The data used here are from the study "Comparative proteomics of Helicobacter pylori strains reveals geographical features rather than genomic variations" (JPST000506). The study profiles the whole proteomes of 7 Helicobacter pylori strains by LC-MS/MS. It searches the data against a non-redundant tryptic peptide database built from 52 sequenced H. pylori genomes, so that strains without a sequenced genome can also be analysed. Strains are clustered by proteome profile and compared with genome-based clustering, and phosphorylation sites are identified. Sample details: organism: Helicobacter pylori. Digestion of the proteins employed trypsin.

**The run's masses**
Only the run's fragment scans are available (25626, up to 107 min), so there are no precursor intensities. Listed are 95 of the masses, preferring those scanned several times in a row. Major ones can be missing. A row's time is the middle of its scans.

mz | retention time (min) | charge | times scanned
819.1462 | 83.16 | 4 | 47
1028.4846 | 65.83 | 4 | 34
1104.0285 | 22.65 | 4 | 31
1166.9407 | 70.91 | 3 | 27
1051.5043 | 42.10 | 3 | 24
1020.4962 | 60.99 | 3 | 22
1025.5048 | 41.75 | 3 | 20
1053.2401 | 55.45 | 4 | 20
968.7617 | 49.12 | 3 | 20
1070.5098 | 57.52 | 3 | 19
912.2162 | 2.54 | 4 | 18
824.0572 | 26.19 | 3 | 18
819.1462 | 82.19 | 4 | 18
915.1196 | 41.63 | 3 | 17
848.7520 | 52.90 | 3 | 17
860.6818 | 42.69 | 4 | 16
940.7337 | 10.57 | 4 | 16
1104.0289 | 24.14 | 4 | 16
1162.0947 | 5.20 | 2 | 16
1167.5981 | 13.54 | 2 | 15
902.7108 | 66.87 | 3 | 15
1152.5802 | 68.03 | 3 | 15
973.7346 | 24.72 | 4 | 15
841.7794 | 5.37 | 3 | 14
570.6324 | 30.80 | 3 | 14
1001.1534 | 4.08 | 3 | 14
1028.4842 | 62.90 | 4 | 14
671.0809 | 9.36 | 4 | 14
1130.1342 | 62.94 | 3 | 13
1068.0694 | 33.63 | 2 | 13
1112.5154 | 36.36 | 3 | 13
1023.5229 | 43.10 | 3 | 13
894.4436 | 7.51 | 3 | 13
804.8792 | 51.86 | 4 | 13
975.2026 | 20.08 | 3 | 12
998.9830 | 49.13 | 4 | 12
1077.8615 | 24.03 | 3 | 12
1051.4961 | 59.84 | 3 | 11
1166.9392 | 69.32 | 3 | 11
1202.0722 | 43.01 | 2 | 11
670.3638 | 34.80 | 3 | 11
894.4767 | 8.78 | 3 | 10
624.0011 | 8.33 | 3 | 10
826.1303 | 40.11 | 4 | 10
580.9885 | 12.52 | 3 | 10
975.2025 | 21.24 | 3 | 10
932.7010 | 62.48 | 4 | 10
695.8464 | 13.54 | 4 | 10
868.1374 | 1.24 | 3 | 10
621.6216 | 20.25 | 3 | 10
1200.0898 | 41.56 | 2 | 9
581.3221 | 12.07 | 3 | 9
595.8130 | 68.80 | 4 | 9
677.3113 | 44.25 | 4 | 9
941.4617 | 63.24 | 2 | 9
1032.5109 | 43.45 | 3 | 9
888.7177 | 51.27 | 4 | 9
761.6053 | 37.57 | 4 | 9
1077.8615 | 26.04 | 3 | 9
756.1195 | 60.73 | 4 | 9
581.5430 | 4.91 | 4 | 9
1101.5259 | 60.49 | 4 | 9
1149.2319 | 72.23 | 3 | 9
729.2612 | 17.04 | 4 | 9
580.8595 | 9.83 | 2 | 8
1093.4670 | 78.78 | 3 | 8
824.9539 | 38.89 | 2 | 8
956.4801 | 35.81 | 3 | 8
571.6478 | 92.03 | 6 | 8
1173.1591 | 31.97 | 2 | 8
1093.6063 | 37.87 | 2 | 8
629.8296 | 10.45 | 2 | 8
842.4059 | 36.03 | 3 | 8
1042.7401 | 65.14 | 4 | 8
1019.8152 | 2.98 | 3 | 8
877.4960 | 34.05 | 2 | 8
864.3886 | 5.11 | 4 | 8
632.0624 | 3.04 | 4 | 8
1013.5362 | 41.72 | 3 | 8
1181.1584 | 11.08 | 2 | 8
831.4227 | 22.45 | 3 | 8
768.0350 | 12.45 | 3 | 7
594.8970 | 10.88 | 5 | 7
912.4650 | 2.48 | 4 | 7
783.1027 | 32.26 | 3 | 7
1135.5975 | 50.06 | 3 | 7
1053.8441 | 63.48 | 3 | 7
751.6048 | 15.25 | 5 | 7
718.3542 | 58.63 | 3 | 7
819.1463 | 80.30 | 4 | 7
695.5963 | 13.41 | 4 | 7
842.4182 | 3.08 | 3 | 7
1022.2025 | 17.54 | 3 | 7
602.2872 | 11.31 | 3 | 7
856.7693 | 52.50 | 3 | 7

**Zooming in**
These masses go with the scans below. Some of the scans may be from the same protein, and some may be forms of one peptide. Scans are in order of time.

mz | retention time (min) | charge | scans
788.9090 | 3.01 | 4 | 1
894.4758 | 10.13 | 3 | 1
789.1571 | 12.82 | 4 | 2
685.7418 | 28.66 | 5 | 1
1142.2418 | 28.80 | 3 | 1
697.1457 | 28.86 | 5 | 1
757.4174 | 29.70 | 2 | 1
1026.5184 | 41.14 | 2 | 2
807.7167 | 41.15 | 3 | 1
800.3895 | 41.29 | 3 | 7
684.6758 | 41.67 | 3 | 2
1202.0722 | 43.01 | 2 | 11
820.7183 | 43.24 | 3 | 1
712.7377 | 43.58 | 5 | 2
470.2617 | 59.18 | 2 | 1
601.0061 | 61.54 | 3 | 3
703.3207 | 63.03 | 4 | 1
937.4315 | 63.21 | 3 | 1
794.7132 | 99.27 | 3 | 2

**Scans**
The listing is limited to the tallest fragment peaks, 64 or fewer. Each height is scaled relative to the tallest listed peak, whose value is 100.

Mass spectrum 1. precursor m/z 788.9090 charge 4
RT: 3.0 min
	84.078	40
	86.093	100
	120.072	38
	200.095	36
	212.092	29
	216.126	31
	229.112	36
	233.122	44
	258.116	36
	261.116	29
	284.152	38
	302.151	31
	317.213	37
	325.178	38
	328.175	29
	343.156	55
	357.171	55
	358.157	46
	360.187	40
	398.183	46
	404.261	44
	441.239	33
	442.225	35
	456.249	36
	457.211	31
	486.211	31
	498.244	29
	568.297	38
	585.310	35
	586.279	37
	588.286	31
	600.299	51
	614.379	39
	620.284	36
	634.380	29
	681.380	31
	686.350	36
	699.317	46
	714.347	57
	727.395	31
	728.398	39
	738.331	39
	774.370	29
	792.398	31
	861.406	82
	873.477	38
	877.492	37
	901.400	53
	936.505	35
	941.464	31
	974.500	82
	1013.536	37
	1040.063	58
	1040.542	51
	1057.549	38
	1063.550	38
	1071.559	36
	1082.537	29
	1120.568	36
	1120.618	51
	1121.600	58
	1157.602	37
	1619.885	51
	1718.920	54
Assigned peaks:
974.50  b8
861.41  b7
714.35  b6
1718.92  y17
284.15  b5-H2O++
1057.55  b9-H2O
1063.55  y11
877.49  y9
1013.54  y28+++
686.35  a6
1120.57  y12
585.31  b5
681.38  y14++
634.38  y6
Sequence: NNDKIEFLTPYVVEEIKGDASGVSSLSIK (90%)

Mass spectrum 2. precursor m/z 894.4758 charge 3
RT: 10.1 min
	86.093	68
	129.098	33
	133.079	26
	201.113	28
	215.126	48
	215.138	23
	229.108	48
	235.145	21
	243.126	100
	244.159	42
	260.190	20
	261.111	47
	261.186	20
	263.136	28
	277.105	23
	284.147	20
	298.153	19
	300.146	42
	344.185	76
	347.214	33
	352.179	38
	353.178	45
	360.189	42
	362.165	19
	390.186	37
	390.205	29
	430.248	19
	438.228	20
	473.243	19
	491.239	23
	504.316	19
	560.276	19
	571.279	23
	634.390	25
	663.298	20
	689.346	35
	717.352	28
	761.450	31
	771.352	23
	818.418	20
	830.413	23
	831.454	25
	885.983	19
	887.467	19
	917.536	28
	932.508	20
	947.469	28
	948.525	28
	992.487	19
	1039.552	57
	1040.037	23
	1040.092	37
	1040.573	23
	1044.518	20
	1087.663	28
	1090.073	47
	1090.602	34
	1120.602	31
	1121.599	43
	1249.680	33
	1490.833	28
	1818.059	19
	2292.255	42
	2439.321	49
Assigned peaks:
1039.55  y20++
2439.32  y23
1090.07  y21++
1121.60  y12 iso1
2292.26  y22
1120.60  y12
390.21  b3
948.53  y10
1490.83  y15
634.39  y6
215.14  a2
430.25  y9-H2O++
Sequence: IEFLTPYVVEEIKGDASGVSSLSIK (90%)

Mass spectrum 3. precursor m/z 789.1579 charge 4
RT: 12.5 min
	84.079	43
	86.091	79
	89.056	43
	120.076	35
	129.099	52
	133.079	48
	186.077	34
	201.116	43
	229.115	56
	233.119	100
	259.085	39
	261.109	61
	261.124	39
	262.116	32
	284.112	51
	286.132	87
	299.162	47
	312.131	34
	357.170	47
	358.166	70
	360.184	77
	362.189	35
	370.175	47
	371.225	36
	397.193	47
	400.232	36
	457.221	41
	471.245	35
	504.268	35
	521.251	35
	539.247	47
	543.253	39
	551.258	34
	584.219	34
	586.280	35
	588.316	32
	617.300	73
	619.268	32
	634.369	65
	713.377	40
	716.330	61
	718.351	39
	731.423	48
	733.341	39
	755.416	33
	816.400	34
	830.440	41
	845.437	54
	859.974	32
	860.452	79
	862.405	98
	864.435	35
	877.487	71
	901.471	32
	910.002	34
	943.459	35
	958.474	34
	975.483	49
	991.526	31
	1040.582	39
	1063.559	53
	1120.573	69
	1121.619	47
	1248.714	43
Assigned peaks:
862.41  b7
877.49  y9
358.17  b6++
1120.57  y12
634.37  y6
1063.56  y11
975.48  b8
718.35  b12++
586.28  b5
859.97  y17++
Sequence: NN[Deamidated]DKIEFLTPYVVEEIKGDASGVSSLSIK (45%) or N[Deamidated]NDKIEFLTPYVVEEIKGDASGVSSLSIK (35%) or none of these (20%)

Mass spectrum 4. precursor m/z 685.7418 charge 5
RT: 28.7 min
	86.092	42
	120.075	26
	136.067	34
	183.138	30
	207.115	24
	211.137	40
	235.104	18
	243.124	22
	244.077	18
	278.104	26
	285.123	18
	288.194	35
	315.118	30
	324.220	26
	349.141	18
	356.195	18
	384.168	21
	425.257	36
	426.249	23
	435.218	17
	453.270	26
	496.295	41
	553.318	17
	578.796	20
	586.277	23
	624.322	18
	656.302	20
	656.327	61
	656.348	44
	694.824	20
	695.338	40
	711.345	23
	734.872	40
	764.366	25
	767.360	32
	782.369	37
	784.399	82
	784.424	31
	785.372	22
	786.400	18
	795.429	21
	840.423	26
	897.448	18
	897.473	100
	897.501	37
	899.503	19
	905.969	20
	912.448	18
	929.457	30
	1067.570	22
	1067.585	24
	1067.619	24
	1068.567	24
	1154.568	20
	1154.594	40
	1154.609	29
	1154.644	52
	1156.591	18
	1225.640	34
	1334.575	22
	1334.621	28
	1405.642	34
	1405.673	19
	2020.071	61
Assigned peaks:
897.47  y7
784.40  y6
2020.07  y18
656.33  y5
496.30  y4
734.87  y13++
695.34  b6
782.37  b7
425.26  y3
1225.64  y11
1405.64  b12
767.36  y6-NH3
929.46  b8
1154.61  y10
1334.62  b11
840.42  y15-NH3++
453.27  int(PLLE)
764.37  b7-H2O
1067.59  y9
586.28  b10++
711.35  int(PHFLES)
694.82  b12-NH3++
435.22  b4-H2O
Sequence: APHFLESFQNYAPLLEVNEASGLLQC[Carbamidomethyl]AHLR (99%)

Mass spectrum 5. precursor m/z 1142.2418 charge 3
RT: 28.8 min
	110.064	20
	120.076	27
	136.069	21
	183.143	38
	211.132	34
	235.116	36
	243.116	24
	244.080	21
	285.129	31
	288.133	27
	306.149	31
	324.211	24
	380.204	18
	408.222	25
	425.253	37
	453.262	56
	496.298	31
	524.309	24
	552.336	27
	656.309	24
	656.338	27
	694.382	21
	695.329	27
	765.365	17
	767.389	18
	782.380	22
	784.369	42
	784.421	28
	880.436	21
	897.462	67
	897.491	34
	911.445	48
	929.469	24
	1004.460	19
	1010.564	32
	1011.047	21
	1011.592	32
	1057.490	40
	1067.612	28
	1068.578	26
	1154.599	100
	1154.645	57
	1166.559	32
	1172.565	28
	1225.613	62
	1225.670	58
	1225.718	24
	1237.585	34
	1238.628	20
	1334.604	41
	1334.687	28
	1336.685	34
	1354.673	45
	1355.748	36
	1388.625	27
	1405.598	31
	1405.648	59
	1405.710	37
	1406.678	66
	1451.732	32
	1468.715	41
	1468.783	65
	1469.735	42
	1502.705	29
The same neutral mass as scan 4, at another charge and at about the same time. Recurring here: that scan's b7, b8, b11, b12, y4, y5, y7 and y10.
Assigned peaks:
1154.60  y10
897.46  y7
1405.65  b12
1225.67  y11
911.45  b8-H2O
1354.67  y12
1334.60  b11
1468.72  y13
1057.49  b9
1336.69  y12-H2O
1010.56  y8
1451.73  y13-NH3
496.30  y4
1502.71  b13
552.34  int(PLLEV)
656.34  y5
1388.63  b12-NH3
929.47  b8
782.38  b7
880.44  y7-NH3
Sequence: APHFLESFQNYAPLLEVNEASGLLQC[Carbamidomethyl]AHLR (90%)

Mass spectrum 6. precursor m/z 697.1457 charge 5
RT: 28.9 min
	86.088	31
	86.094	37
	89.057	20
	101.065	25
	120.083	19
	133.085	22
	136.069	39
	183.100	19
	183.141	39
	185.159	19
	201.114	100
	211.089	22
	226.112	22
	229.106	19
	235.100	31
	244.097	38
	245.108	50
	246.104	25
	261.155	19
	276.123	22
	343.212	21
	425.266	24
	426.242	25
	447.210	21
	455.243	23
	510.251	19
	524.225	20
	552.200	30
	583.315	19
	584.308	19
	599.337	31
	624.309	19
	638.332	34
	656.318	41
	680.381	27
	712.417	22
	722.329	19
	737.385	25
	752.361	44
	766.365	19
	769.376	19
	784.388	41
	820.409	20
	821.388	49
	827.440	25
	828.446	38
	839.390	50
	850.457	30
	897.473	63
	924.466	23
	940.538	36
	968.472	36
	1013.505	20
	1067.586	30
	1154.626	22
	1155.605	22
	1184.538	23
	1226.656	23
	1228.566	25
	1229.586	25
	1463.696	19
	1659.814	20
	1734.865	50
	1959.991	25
Assigned peaks:
897.47  y7
839.39  b7
821.39  b7-H2O
752.36  b6
656.32  y5
784.39  y6
86.09  immonium L/I
968.47  b8-H2O
1067.59  y9
1228.57  b10
425.27  y3
1154.63  y10
510.25  b4
120.08  immonium F
Sequence: [Carbamidomethyl]-APHFLESFQNYAPLLEVNEASGLLQC[Carbamidomethyl]AHLR (25%) or APH[Carbamidomethyl]FLESFQNYAPLLEVNEASGLLQC[Carbamidomethyl]AHLR (10%) or none of these (65%)

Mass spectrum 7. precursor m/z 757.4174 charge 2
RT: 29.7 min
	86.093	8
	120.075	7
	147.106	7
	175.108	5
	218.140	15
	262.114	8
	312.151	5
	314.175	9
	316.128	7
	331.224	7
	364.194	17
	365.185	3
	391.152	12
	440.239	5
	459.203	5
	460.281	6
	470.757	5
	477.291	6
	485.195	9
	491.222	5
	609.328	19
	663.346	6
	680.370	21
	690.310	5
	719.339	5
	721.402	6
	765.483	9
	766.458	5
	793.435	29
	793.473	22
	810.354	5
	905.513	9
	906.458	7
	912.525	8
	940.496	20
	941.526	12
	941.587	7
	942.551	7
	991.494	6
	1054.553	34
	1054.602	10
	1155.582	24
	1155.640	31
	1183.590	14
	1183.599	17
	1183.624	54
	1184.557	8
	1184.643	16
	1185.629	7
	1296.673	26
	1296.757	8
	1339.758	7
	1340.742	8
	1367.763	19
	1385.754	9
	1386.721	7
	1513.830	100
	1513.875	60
Assigned peaks:
1513.83  precursor
1054.55  b9
1296.67  b11
680.37  b6
609.33  b5
1183.60  b10
364.19  b3-NH3
1385.75  y12-NH3
905.51  y8
663.35  b6-NH3
460.28  y4
477.29  b4-NH3
721.40  y6
470.76  b8++
Sequence: [Gln->pyro-Glu]-QLRLDAIFNEIAK (50%) or [Gln->pyro-Glu]-QLRLDALFNEIAK (50%)

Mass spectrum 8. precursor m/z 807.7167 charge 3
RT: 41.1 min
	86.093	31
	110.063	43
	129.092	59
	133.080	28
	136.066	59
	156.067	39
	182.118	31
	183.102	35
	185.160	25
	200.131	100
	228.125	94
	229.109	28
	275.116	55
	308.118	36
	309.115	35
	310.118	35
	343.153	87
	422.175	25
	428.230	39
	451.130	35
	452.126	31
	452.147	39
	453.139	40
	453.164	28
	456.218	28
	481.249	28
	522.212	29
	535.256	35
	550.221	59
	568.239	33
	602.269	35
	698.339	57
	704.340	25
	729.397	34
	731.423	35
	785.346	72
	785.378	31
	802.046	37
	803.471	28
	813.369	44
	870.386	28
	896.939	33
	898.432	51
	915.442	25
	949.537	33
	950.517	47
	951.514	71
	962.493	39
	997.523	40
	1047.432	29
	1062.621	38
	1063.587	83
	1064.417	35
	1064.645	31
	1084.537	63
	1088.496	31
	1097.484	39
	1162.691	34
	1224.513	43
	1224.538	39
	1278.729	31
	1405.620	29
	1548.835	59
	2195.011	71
Assigned peaks:
785.35  y6
1084.54  y9
698.34  y5
898.43  y7
997.52  y8
1224.54  b13
802.05  precursor-NH3+++
535.26  y4
896.94  y17++
1088.50  y21-H2O++
422.18  y3
Sequence: QVVC[Carbamidomethyl]AASDGATAALSVISYLEHH plus a sodium ion in place of a proton (+21.982 Da), site not determined (40%) or none of these (60%)

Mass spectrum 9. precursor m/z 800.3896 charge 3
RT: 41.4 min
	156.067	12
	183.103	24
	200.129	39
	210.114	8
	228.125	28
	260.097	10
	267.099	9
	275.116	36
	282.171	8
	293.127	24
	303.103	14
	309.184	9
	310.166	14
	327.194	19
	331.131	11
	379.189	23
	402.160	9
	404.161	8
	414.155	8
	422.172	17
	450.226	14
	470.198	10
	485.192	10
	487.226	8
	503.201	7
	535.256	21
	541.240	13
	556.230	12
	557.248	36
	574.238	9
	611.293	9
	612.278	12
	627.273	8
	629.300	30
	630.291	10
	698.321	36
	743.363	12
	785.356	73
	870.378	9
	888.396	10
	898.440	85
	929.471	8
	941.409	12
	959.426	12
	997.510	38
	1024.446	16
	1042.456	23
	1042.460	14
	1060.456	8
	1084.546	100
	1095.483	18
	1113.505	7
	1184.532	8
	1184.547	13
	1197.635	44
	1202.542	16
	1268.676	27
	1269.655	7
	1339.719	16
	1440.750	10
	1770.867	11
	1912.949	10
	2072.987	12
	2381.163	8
Assigned peaks:
1084.55  y9
898.44  y7
785.36  y6
1197.64  y10
997.51  y8
698.32  y5
629.30  b6
1268.68  y11
535.26  y4
422.17  y3
1339.72  y12
1202.54  b13
1042.46  b11-H2O
541.24  b5-NH3
2072.99  y20
612.28  b6-NH3
941.41  b10-H2O
959.43  b10
1770.87  y17
1440.75  y13
888.40  b9
1912.95  y19
470.20  b4-NH3
611.29  b6-H2O
870.38  b9-H2O
1184.53  b13-H2O
1060.46  b11
404.16  y3-H2O
487.23  b4
1113.51  b12-H2O
Sequence: QVVC[Carbamidomethyl]AASDGATAALSVISYLEHH (99%)

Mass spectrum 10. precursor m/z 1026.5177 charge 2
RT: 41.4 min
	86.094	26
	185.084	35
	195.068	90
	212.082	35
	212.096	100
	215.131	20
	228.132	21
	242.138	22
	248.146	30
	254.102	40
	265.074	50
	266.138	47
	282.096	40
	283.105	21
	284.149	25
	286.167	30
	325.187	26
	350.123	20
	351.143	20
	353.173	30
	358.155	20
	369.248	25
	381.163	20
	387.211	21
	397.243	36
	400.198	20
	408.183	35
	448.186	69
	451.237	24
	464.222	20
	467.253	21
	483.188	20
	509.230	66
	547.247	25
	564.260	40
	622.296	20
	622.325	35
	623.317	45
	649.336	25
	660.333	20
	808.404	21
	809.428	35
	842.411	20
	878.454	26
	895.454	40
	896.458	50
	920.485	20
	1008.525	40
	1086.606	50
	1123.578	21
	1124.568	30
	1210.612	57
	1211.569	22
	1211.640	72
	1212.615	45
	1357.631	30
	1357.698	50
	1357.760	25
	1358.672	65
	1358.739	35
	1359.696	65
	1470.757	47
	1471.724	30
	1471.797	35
Assigned peaks:
509.23  y4
1210.61  y11
1470.76  y13
1008.53  y9
895.45  y8
408.18  y3
622.33  y5
86.09  immonium L/I
1123.58  y10
Sequence: NPSPSVIFSDLSSVLTC[Carbamidomethyl]TK (90%)

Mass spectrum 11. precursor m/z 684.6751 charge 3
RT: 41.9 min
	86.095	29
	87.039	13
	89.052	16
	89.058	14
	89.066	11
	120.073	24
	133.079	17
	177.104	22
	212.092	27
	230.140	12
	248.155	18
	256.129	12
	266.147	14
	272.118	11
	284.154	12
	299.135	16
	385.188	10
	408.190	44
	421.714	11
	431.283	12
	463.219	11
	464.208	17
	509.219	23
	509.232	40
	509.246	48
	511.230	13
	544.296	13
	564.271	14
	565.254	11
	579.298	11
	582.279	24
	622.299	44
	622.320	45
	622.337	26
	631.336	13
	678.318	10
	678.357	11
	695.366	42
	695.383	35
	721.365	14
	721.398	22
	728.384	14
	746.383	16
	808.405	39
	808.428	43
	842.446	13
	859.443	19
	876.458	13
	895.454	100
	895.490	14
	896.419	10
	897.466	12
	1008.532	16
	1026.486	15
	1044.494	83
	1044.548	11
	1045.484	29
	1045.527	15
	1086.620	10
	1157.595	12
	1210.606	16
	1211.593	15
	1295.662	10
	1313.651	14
The same neutral mass as scan 10, in a different charge state. Shared peaks include scan 10's y3, y4, y5, y8, y9 and y11.
Assigned peaks:
895.45  y8
1044.49  b10
622.32  y5
408.19  y3
808.43  y7
695.37  b7
509.23  y4
86.10  immonium L/I
582.28  b6
721.40  y6
1210.61  y11
1008.53  y9
299.14  b3
1026.49  b10-H2O
564.27  b6-H2O
1313.65  b13-H2O
842.45  b8
1157.60  b11
678.36  b7-NH3
463.22  int(IFSD)
565.25  b6-NH3
Sequence: NPSPSVIFSDLSSVLTC[Carbamidomethyl]TK (99%)

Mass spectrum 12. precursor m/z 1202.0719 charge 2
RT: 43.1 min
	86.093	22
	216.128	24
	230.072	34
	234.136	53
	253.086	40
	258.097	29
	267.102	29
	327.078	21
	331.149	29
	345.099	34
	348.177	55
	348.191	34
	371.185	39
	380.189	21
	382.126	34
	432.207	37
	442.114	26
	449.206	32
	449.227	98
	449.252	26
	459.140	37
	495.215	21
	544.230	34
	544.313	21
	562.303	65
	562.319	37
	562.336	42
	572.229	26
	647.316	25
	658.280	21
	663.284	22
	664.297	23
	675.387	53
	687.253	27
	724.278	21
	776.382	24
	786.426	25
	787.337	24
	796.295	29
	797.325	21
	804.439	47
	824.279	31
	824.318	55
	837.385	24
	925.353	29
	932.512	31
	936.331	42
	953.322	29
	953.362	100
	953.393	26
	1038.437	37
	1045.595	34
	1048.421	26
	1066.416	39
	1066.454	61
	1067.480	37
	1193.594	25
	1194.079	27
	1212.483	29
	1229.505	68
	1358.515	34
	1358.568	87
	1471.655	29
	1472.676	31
Assigned peaks:
953.36  b8
449.23  y4
1358.57  b11
1229.51  b10
1066.45  b9
824.32  b7
804.44  y7
936.33  b8-NH3
562.32  y5
459.14  b4
432.21  y4-NH3
348.19  y3
1045.60  y9
345.10  b3
932.51  y8
1471.66  b12
1212.48  b10-NH3
687.25  b6
572.23  b5
1048.42  b9-H2O
442.11  b4-NH3
786.43  y7-H2O
544.31  y5-H2O
Sequence: NDDNIDHEIYELQEILTNSK (99%)

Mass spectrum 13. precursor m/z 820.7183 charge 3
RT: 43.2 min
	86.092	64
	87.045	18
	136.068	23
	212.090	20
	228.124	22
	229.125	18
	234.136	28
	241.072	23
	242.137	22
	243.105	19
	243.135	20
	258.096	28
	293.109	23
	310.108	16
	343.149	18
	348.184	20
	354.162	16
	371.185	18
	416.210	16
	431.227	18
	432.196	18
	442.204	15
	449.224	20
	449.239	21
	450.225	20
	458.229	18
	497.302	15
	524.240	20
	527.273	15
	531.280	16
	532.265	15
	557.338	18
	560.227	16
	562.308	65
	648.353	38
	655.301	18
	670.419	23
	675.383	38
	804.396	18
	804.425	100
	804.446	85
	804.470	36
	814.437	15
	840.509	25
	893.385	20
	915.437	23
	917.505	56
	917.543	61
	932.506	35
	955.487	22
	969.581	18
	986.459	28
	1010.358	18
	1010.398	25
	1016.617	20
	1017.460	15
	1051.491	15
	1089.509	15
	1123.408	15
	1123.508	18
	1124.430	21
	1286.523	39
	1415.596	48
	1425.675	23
Assigned peaks:
804.45  y7
562.31  y5
1415.60  b11
1286.52  b10
932.51  y8
1010.40  b8
449.24  y4
348.18  y3
893.39  b14++
431.23  y4-H2O
Sequence: [Carbamidomethyl]-NDDNIDHEIYELQEILTNSK (25%) or NDDNIDH[Carbamidomethyl]EIYELQEILTNSK (10%) or none of these (65%)

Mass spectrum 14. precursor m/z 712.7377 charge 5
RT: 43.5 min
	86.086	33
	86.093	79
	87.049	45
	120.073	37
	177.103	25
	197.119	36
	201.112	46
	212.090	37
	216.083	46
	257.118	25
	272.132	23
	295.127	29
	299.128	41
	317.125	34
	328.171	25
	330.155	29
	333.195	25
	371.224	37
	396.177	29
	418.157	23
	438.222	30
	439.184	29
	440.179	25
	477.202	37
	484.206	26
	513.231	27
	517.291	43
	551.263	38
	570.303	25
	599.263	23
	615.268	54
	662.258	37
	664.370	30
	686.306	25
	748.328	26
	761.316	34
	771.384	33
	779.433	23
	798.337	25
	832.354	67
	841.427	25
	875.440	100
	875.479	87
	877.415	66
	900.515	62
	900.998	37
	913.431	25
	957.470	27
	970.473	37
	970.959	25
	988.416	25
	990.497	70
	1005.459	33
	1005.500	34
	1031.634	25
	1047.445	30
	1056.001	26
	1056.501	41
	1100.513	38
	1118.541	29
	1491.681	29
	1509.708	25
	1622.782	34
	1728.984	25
Assigned peaks: -
Sequence: not identified

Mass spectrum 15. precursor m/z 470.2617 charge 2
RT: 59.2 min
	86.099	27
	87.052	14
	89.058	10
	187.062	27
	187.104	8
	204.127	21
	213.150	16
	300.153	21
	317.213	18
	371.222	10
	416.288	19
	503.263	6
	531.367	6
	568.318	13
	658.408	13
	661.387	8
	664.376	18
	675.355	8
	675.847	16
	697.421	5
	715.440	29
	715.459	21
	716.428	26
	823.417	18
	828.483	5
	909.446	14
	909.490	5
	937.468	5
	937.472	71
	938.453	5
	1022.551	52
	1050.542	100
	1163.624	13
Assigned peaks:
715.44  y7
86.10  immonium L/I
416.29  y4
317.21  y3
658.41  y6
697.42  y7-H2O
Sequence: HSGIEVGLK (98%)

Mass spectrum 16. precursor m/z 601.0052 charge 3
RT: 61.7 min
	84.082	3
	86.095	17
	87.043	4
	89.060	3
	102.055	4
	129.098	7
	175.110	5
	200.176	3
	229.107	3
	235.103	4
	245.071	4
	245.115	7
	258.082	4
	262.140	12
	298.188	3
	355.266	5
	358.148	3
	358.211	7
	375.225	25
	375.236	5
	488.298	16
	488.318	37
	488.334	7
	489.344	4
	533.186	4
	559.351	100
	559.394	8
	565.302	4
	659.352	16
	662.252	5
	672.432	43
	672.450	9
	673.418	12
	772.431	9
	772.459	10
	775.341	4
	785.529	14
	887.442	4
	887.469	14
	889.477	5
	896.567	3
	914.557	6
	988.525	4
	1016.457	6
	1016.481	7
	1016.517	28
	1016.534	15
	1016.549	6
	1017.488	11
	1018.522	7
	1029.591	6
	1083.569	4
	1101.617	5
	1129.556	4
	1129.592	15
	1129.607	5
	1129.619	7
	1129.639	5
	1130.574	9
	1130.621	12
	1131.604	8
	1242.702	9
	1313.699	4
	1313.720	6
Assigned peaks:
559.35  y5
672.43  y6
488.32  y4
1016.52  b9
86.10  immonium L/I
659.35  b6
1129.59  b10
785.53  y7
887.47  b8
772.43  b7
358.21  y3-NH3
1313.72  b12
914.56  y8
1029.59  y9
375.24  y3
355.27  b3
102.06  immonium E
565.30  b10++
896.57  y8-H2O
Sequence: KLISC[Carbamidomethyl]GIDELLALISR (99%)

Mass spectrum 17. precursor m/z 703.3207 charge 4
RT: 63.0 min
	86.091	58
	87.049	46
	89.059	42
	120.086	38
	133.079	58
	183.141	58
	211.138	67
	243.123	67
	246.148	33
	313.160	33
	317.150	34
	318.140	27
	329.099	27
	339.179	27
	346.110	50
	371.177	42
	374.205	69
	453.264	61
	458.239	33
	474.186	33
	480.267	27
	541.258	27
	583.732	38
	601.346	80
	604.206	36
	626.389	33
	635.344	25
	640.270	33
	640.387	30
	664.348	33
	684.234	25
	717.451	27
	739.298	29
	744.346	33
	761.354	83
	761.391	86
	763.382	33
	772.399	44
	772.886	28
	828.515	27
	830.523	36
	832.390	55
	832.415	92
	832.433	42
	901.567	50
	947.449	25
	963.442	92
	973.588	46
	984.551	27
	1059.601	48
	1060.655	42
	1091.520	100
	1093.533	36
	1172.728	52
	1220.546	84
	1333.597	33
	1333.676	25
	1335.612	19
Assigned peaks:
1091.52  y9
832.42  y7
963.44  y8
761.39  y6
1220.55  y10
601.35  y5
772.40  y13++
604.21  b5
763.38  y13-H2O++
474.19  int(NEET)
744.35  y6-NH3
329.10  b3-NH3
Sequence: C[Carbamidomethyl]ANEETSLNFTPLLEQMAC[Carbamidomethyl]NLQAR (90%)

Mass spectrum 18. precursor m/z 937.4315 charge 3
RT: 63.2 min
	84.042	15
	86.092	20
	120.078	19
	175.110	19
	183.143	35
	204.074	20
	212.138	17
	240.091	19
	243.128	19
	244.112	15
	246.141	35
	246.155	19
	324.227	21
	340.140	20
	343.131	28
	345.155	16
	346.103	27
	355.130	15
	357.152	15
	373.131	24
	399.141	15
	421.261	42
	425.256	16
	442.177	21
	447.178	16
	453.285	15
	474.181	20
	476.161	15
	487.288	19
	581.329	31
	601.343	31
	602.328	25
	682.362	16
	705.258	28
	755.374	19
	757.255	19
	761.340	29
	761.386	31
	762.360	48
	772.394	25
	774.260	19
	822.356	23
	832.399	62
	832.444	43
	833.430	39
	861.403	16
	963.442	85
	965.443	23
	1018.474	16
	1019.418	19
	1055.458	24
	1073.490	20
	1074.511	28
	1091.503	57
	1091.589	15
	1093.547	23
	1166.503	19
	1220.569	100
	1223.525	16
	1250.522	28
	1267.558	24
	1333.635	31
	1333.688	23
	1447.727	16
Same neutral mass as scan 17, in a different charge state and at about the same time. Recurring here: that scan's y5, y6, y7, y8, y9, y10 and y13++.
Assigned peaks:
1220.57  y10
963.44  y8
832.40  y7
1091.50  y9
581.33  int(PLLEQ)
761.39  y6
1333.64  y11
601.34  y5
705.26  b6
1250.52  b11-NH3
772.39  y13++
324.23  int(PLL)
474.18  int(NEET)
120.08  immonium F
246.16  y2
774.26  b7-H2O
1019.42  b9
Sequence: C[Carbamidomethyl]ANEETSLNFTPLLEQMAC[Carbamidomethyl]NLQAR (90%)

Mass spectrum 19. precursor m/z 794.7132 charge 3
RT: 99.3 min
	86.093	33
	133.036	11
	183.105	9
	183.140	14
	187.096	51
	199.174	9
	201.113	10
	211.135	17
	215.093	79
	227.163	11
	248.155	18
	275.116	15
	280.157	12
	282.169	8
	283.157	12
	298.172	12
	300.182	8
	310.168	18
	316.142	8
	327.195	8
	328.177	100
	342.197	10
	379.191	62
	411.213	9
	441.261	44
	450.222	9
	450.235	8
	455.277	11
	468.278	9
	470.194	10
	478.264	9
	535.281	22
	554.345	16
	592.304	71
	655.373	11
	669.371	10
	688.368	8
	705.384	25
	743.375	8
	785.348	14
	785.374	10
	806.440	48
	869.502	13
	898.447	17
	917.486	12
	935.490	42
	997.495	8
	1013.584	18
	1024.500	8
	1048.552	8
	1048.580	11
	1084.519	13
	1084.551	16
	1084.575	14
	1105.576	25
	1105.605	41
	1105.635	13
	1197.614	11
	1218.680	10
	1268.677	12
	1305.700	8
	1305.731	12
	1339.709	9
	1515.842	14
Compared with scan 9, the neutral mass is about 17.03 Da lighter. Recurring here: that scan's y6, y7, y8, y9, y10, y11 and y12.
Assigned peaks:
898.45  y7
1084.55  y9
785.35  y6
1268.68  y11
1197.61  y10
1339.71  y12
997.50  y8
Sequence: [Gln->pyro-Glu]-QVVC[Carbamidomethyl]AASDGATAALSVISYLEHH (90%)

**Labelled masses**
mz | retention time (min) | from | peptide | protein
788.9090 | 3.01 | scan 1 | NNDKIEFLTPYVVEEIKGDASGVSSLSIK | trxB
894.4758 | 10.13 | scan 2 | IEFLTPYVVEEIKGDASGVSSLSIK | trxB
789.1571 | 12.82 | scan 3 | NN[Deamidated]DKIEFLTPYVVEEIKGDASGVSSLSIK (only a guess) | trxB, if the peptide is right
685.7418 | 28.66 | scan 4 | APHFLESFQNYAPLLEVNEASGLLQC[Carbamidomethyl]AHLR | DUF5644 domain-containing protein (A0A7K1NYY0)
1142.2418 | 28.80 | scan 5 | APHFLESFQNYAPLLEVNEASGLLQC[Carbamidomethyl]AHLR | DUF5644 domain-containing protein (A0A7K1NYY0)
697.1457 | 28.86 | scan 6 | [Carbamidomethyl]-APHFLESFQNYAPLLEVNEASGLLQC[Carbamidomethyl]AHLR (only a guess) | DUF5644 domain-containing protein (A0A7K1NYY0), if the peptide is right
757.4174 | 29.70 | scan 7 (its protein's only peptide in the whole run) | [Gln->pyro-Glu]-QLRLDAIFNEIAK (I or L uncertain) | rbfA (rests on one peptide)
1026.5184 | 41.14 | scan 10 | NPSPSVIFSDLSSVLTC[Carbamidomethyl]TK | a variant or close relative of Protein hydE (A0AAE7ASX4)
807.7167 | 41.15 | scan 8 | QVVC[Carbamidomethyl]AASDGATAALSVISYLEHH with a sodium ion in place of a proton (+21.982 Da) (unlocalised) (only a guess) | trxB, if the peptide is right
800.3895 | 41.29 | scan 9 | QVVC[Carbamidomethyl]AASDGATAALSVISYLEHH | trxB
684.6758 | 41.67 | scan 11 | NPSPSVIFSDLSSVLTC[Carbamidomethyl]TK | a variant or close relative of Protein hydE (A0AAE7ASX4)
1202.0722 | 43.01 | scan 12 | NDDNIDHEIYELQEILTNSK | DUF5644 domain-containing protein (A0A7K1NYY0)
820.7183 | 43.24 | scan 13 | [Carbamidomethyl]-NDDNIDHEIYELQEILTNSK (only a guess) | DUF5644 domain-containing protein (A0A7K1NYY0), if the peptide is right
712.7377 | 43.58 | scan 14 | not assigned | -
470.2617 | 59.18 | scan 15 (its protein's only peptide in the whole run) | HSGIEVGLK | Outer membrane beta-barrel protein (A0ABD6QUU8) (rests on one peptide)
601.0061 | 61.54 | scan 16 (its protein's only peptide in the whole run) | KLISC[Carbamidomethyl]GIDELLALISR | Radical SAM protein (A0A1Q9JC31) (rests on one peptide)
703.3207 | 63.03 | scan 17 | C[Carbamidomethyl]ANEETSLNFTPLLEQMAC[Carbamidomethyl]NLQAR | Protein hydE (A0AAE7ASX4)
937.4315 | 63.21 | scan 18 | C[Carbamidomethyl]ANEETSLNFTPLLEQMAC[Carbamidomethyl]NLQAR | Protein hydE (A0AAE7ASX4)
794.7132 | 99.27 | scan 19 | [Gln->pyro-Glu]-QVVC[Carbamidomethyl]AASDGATAALSVISYLEHH | trxB

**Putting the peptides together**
- Scans 1, 2, 9 and 19: 3 peptides of Thioredoxin reductase (trxB, P56431). These scans cover residues 190-218 and 289-311 of its 311 residues. Scans 3 and 8 may belong here too.
- Scans 4, 5 and 12: 2 peptides of DUF5644 domain-containing protein (F7218_01720, A0A7K1NYY0). These scans cover residues 185-204 and 393-422 of its 495 residues. Scans 6 and 13 may belong here too.
- Scans 10, 11, 17 and 18: 2 peptides of Protein hydE (HK440_04405, A0AAE7ASX4) or of its close relatives.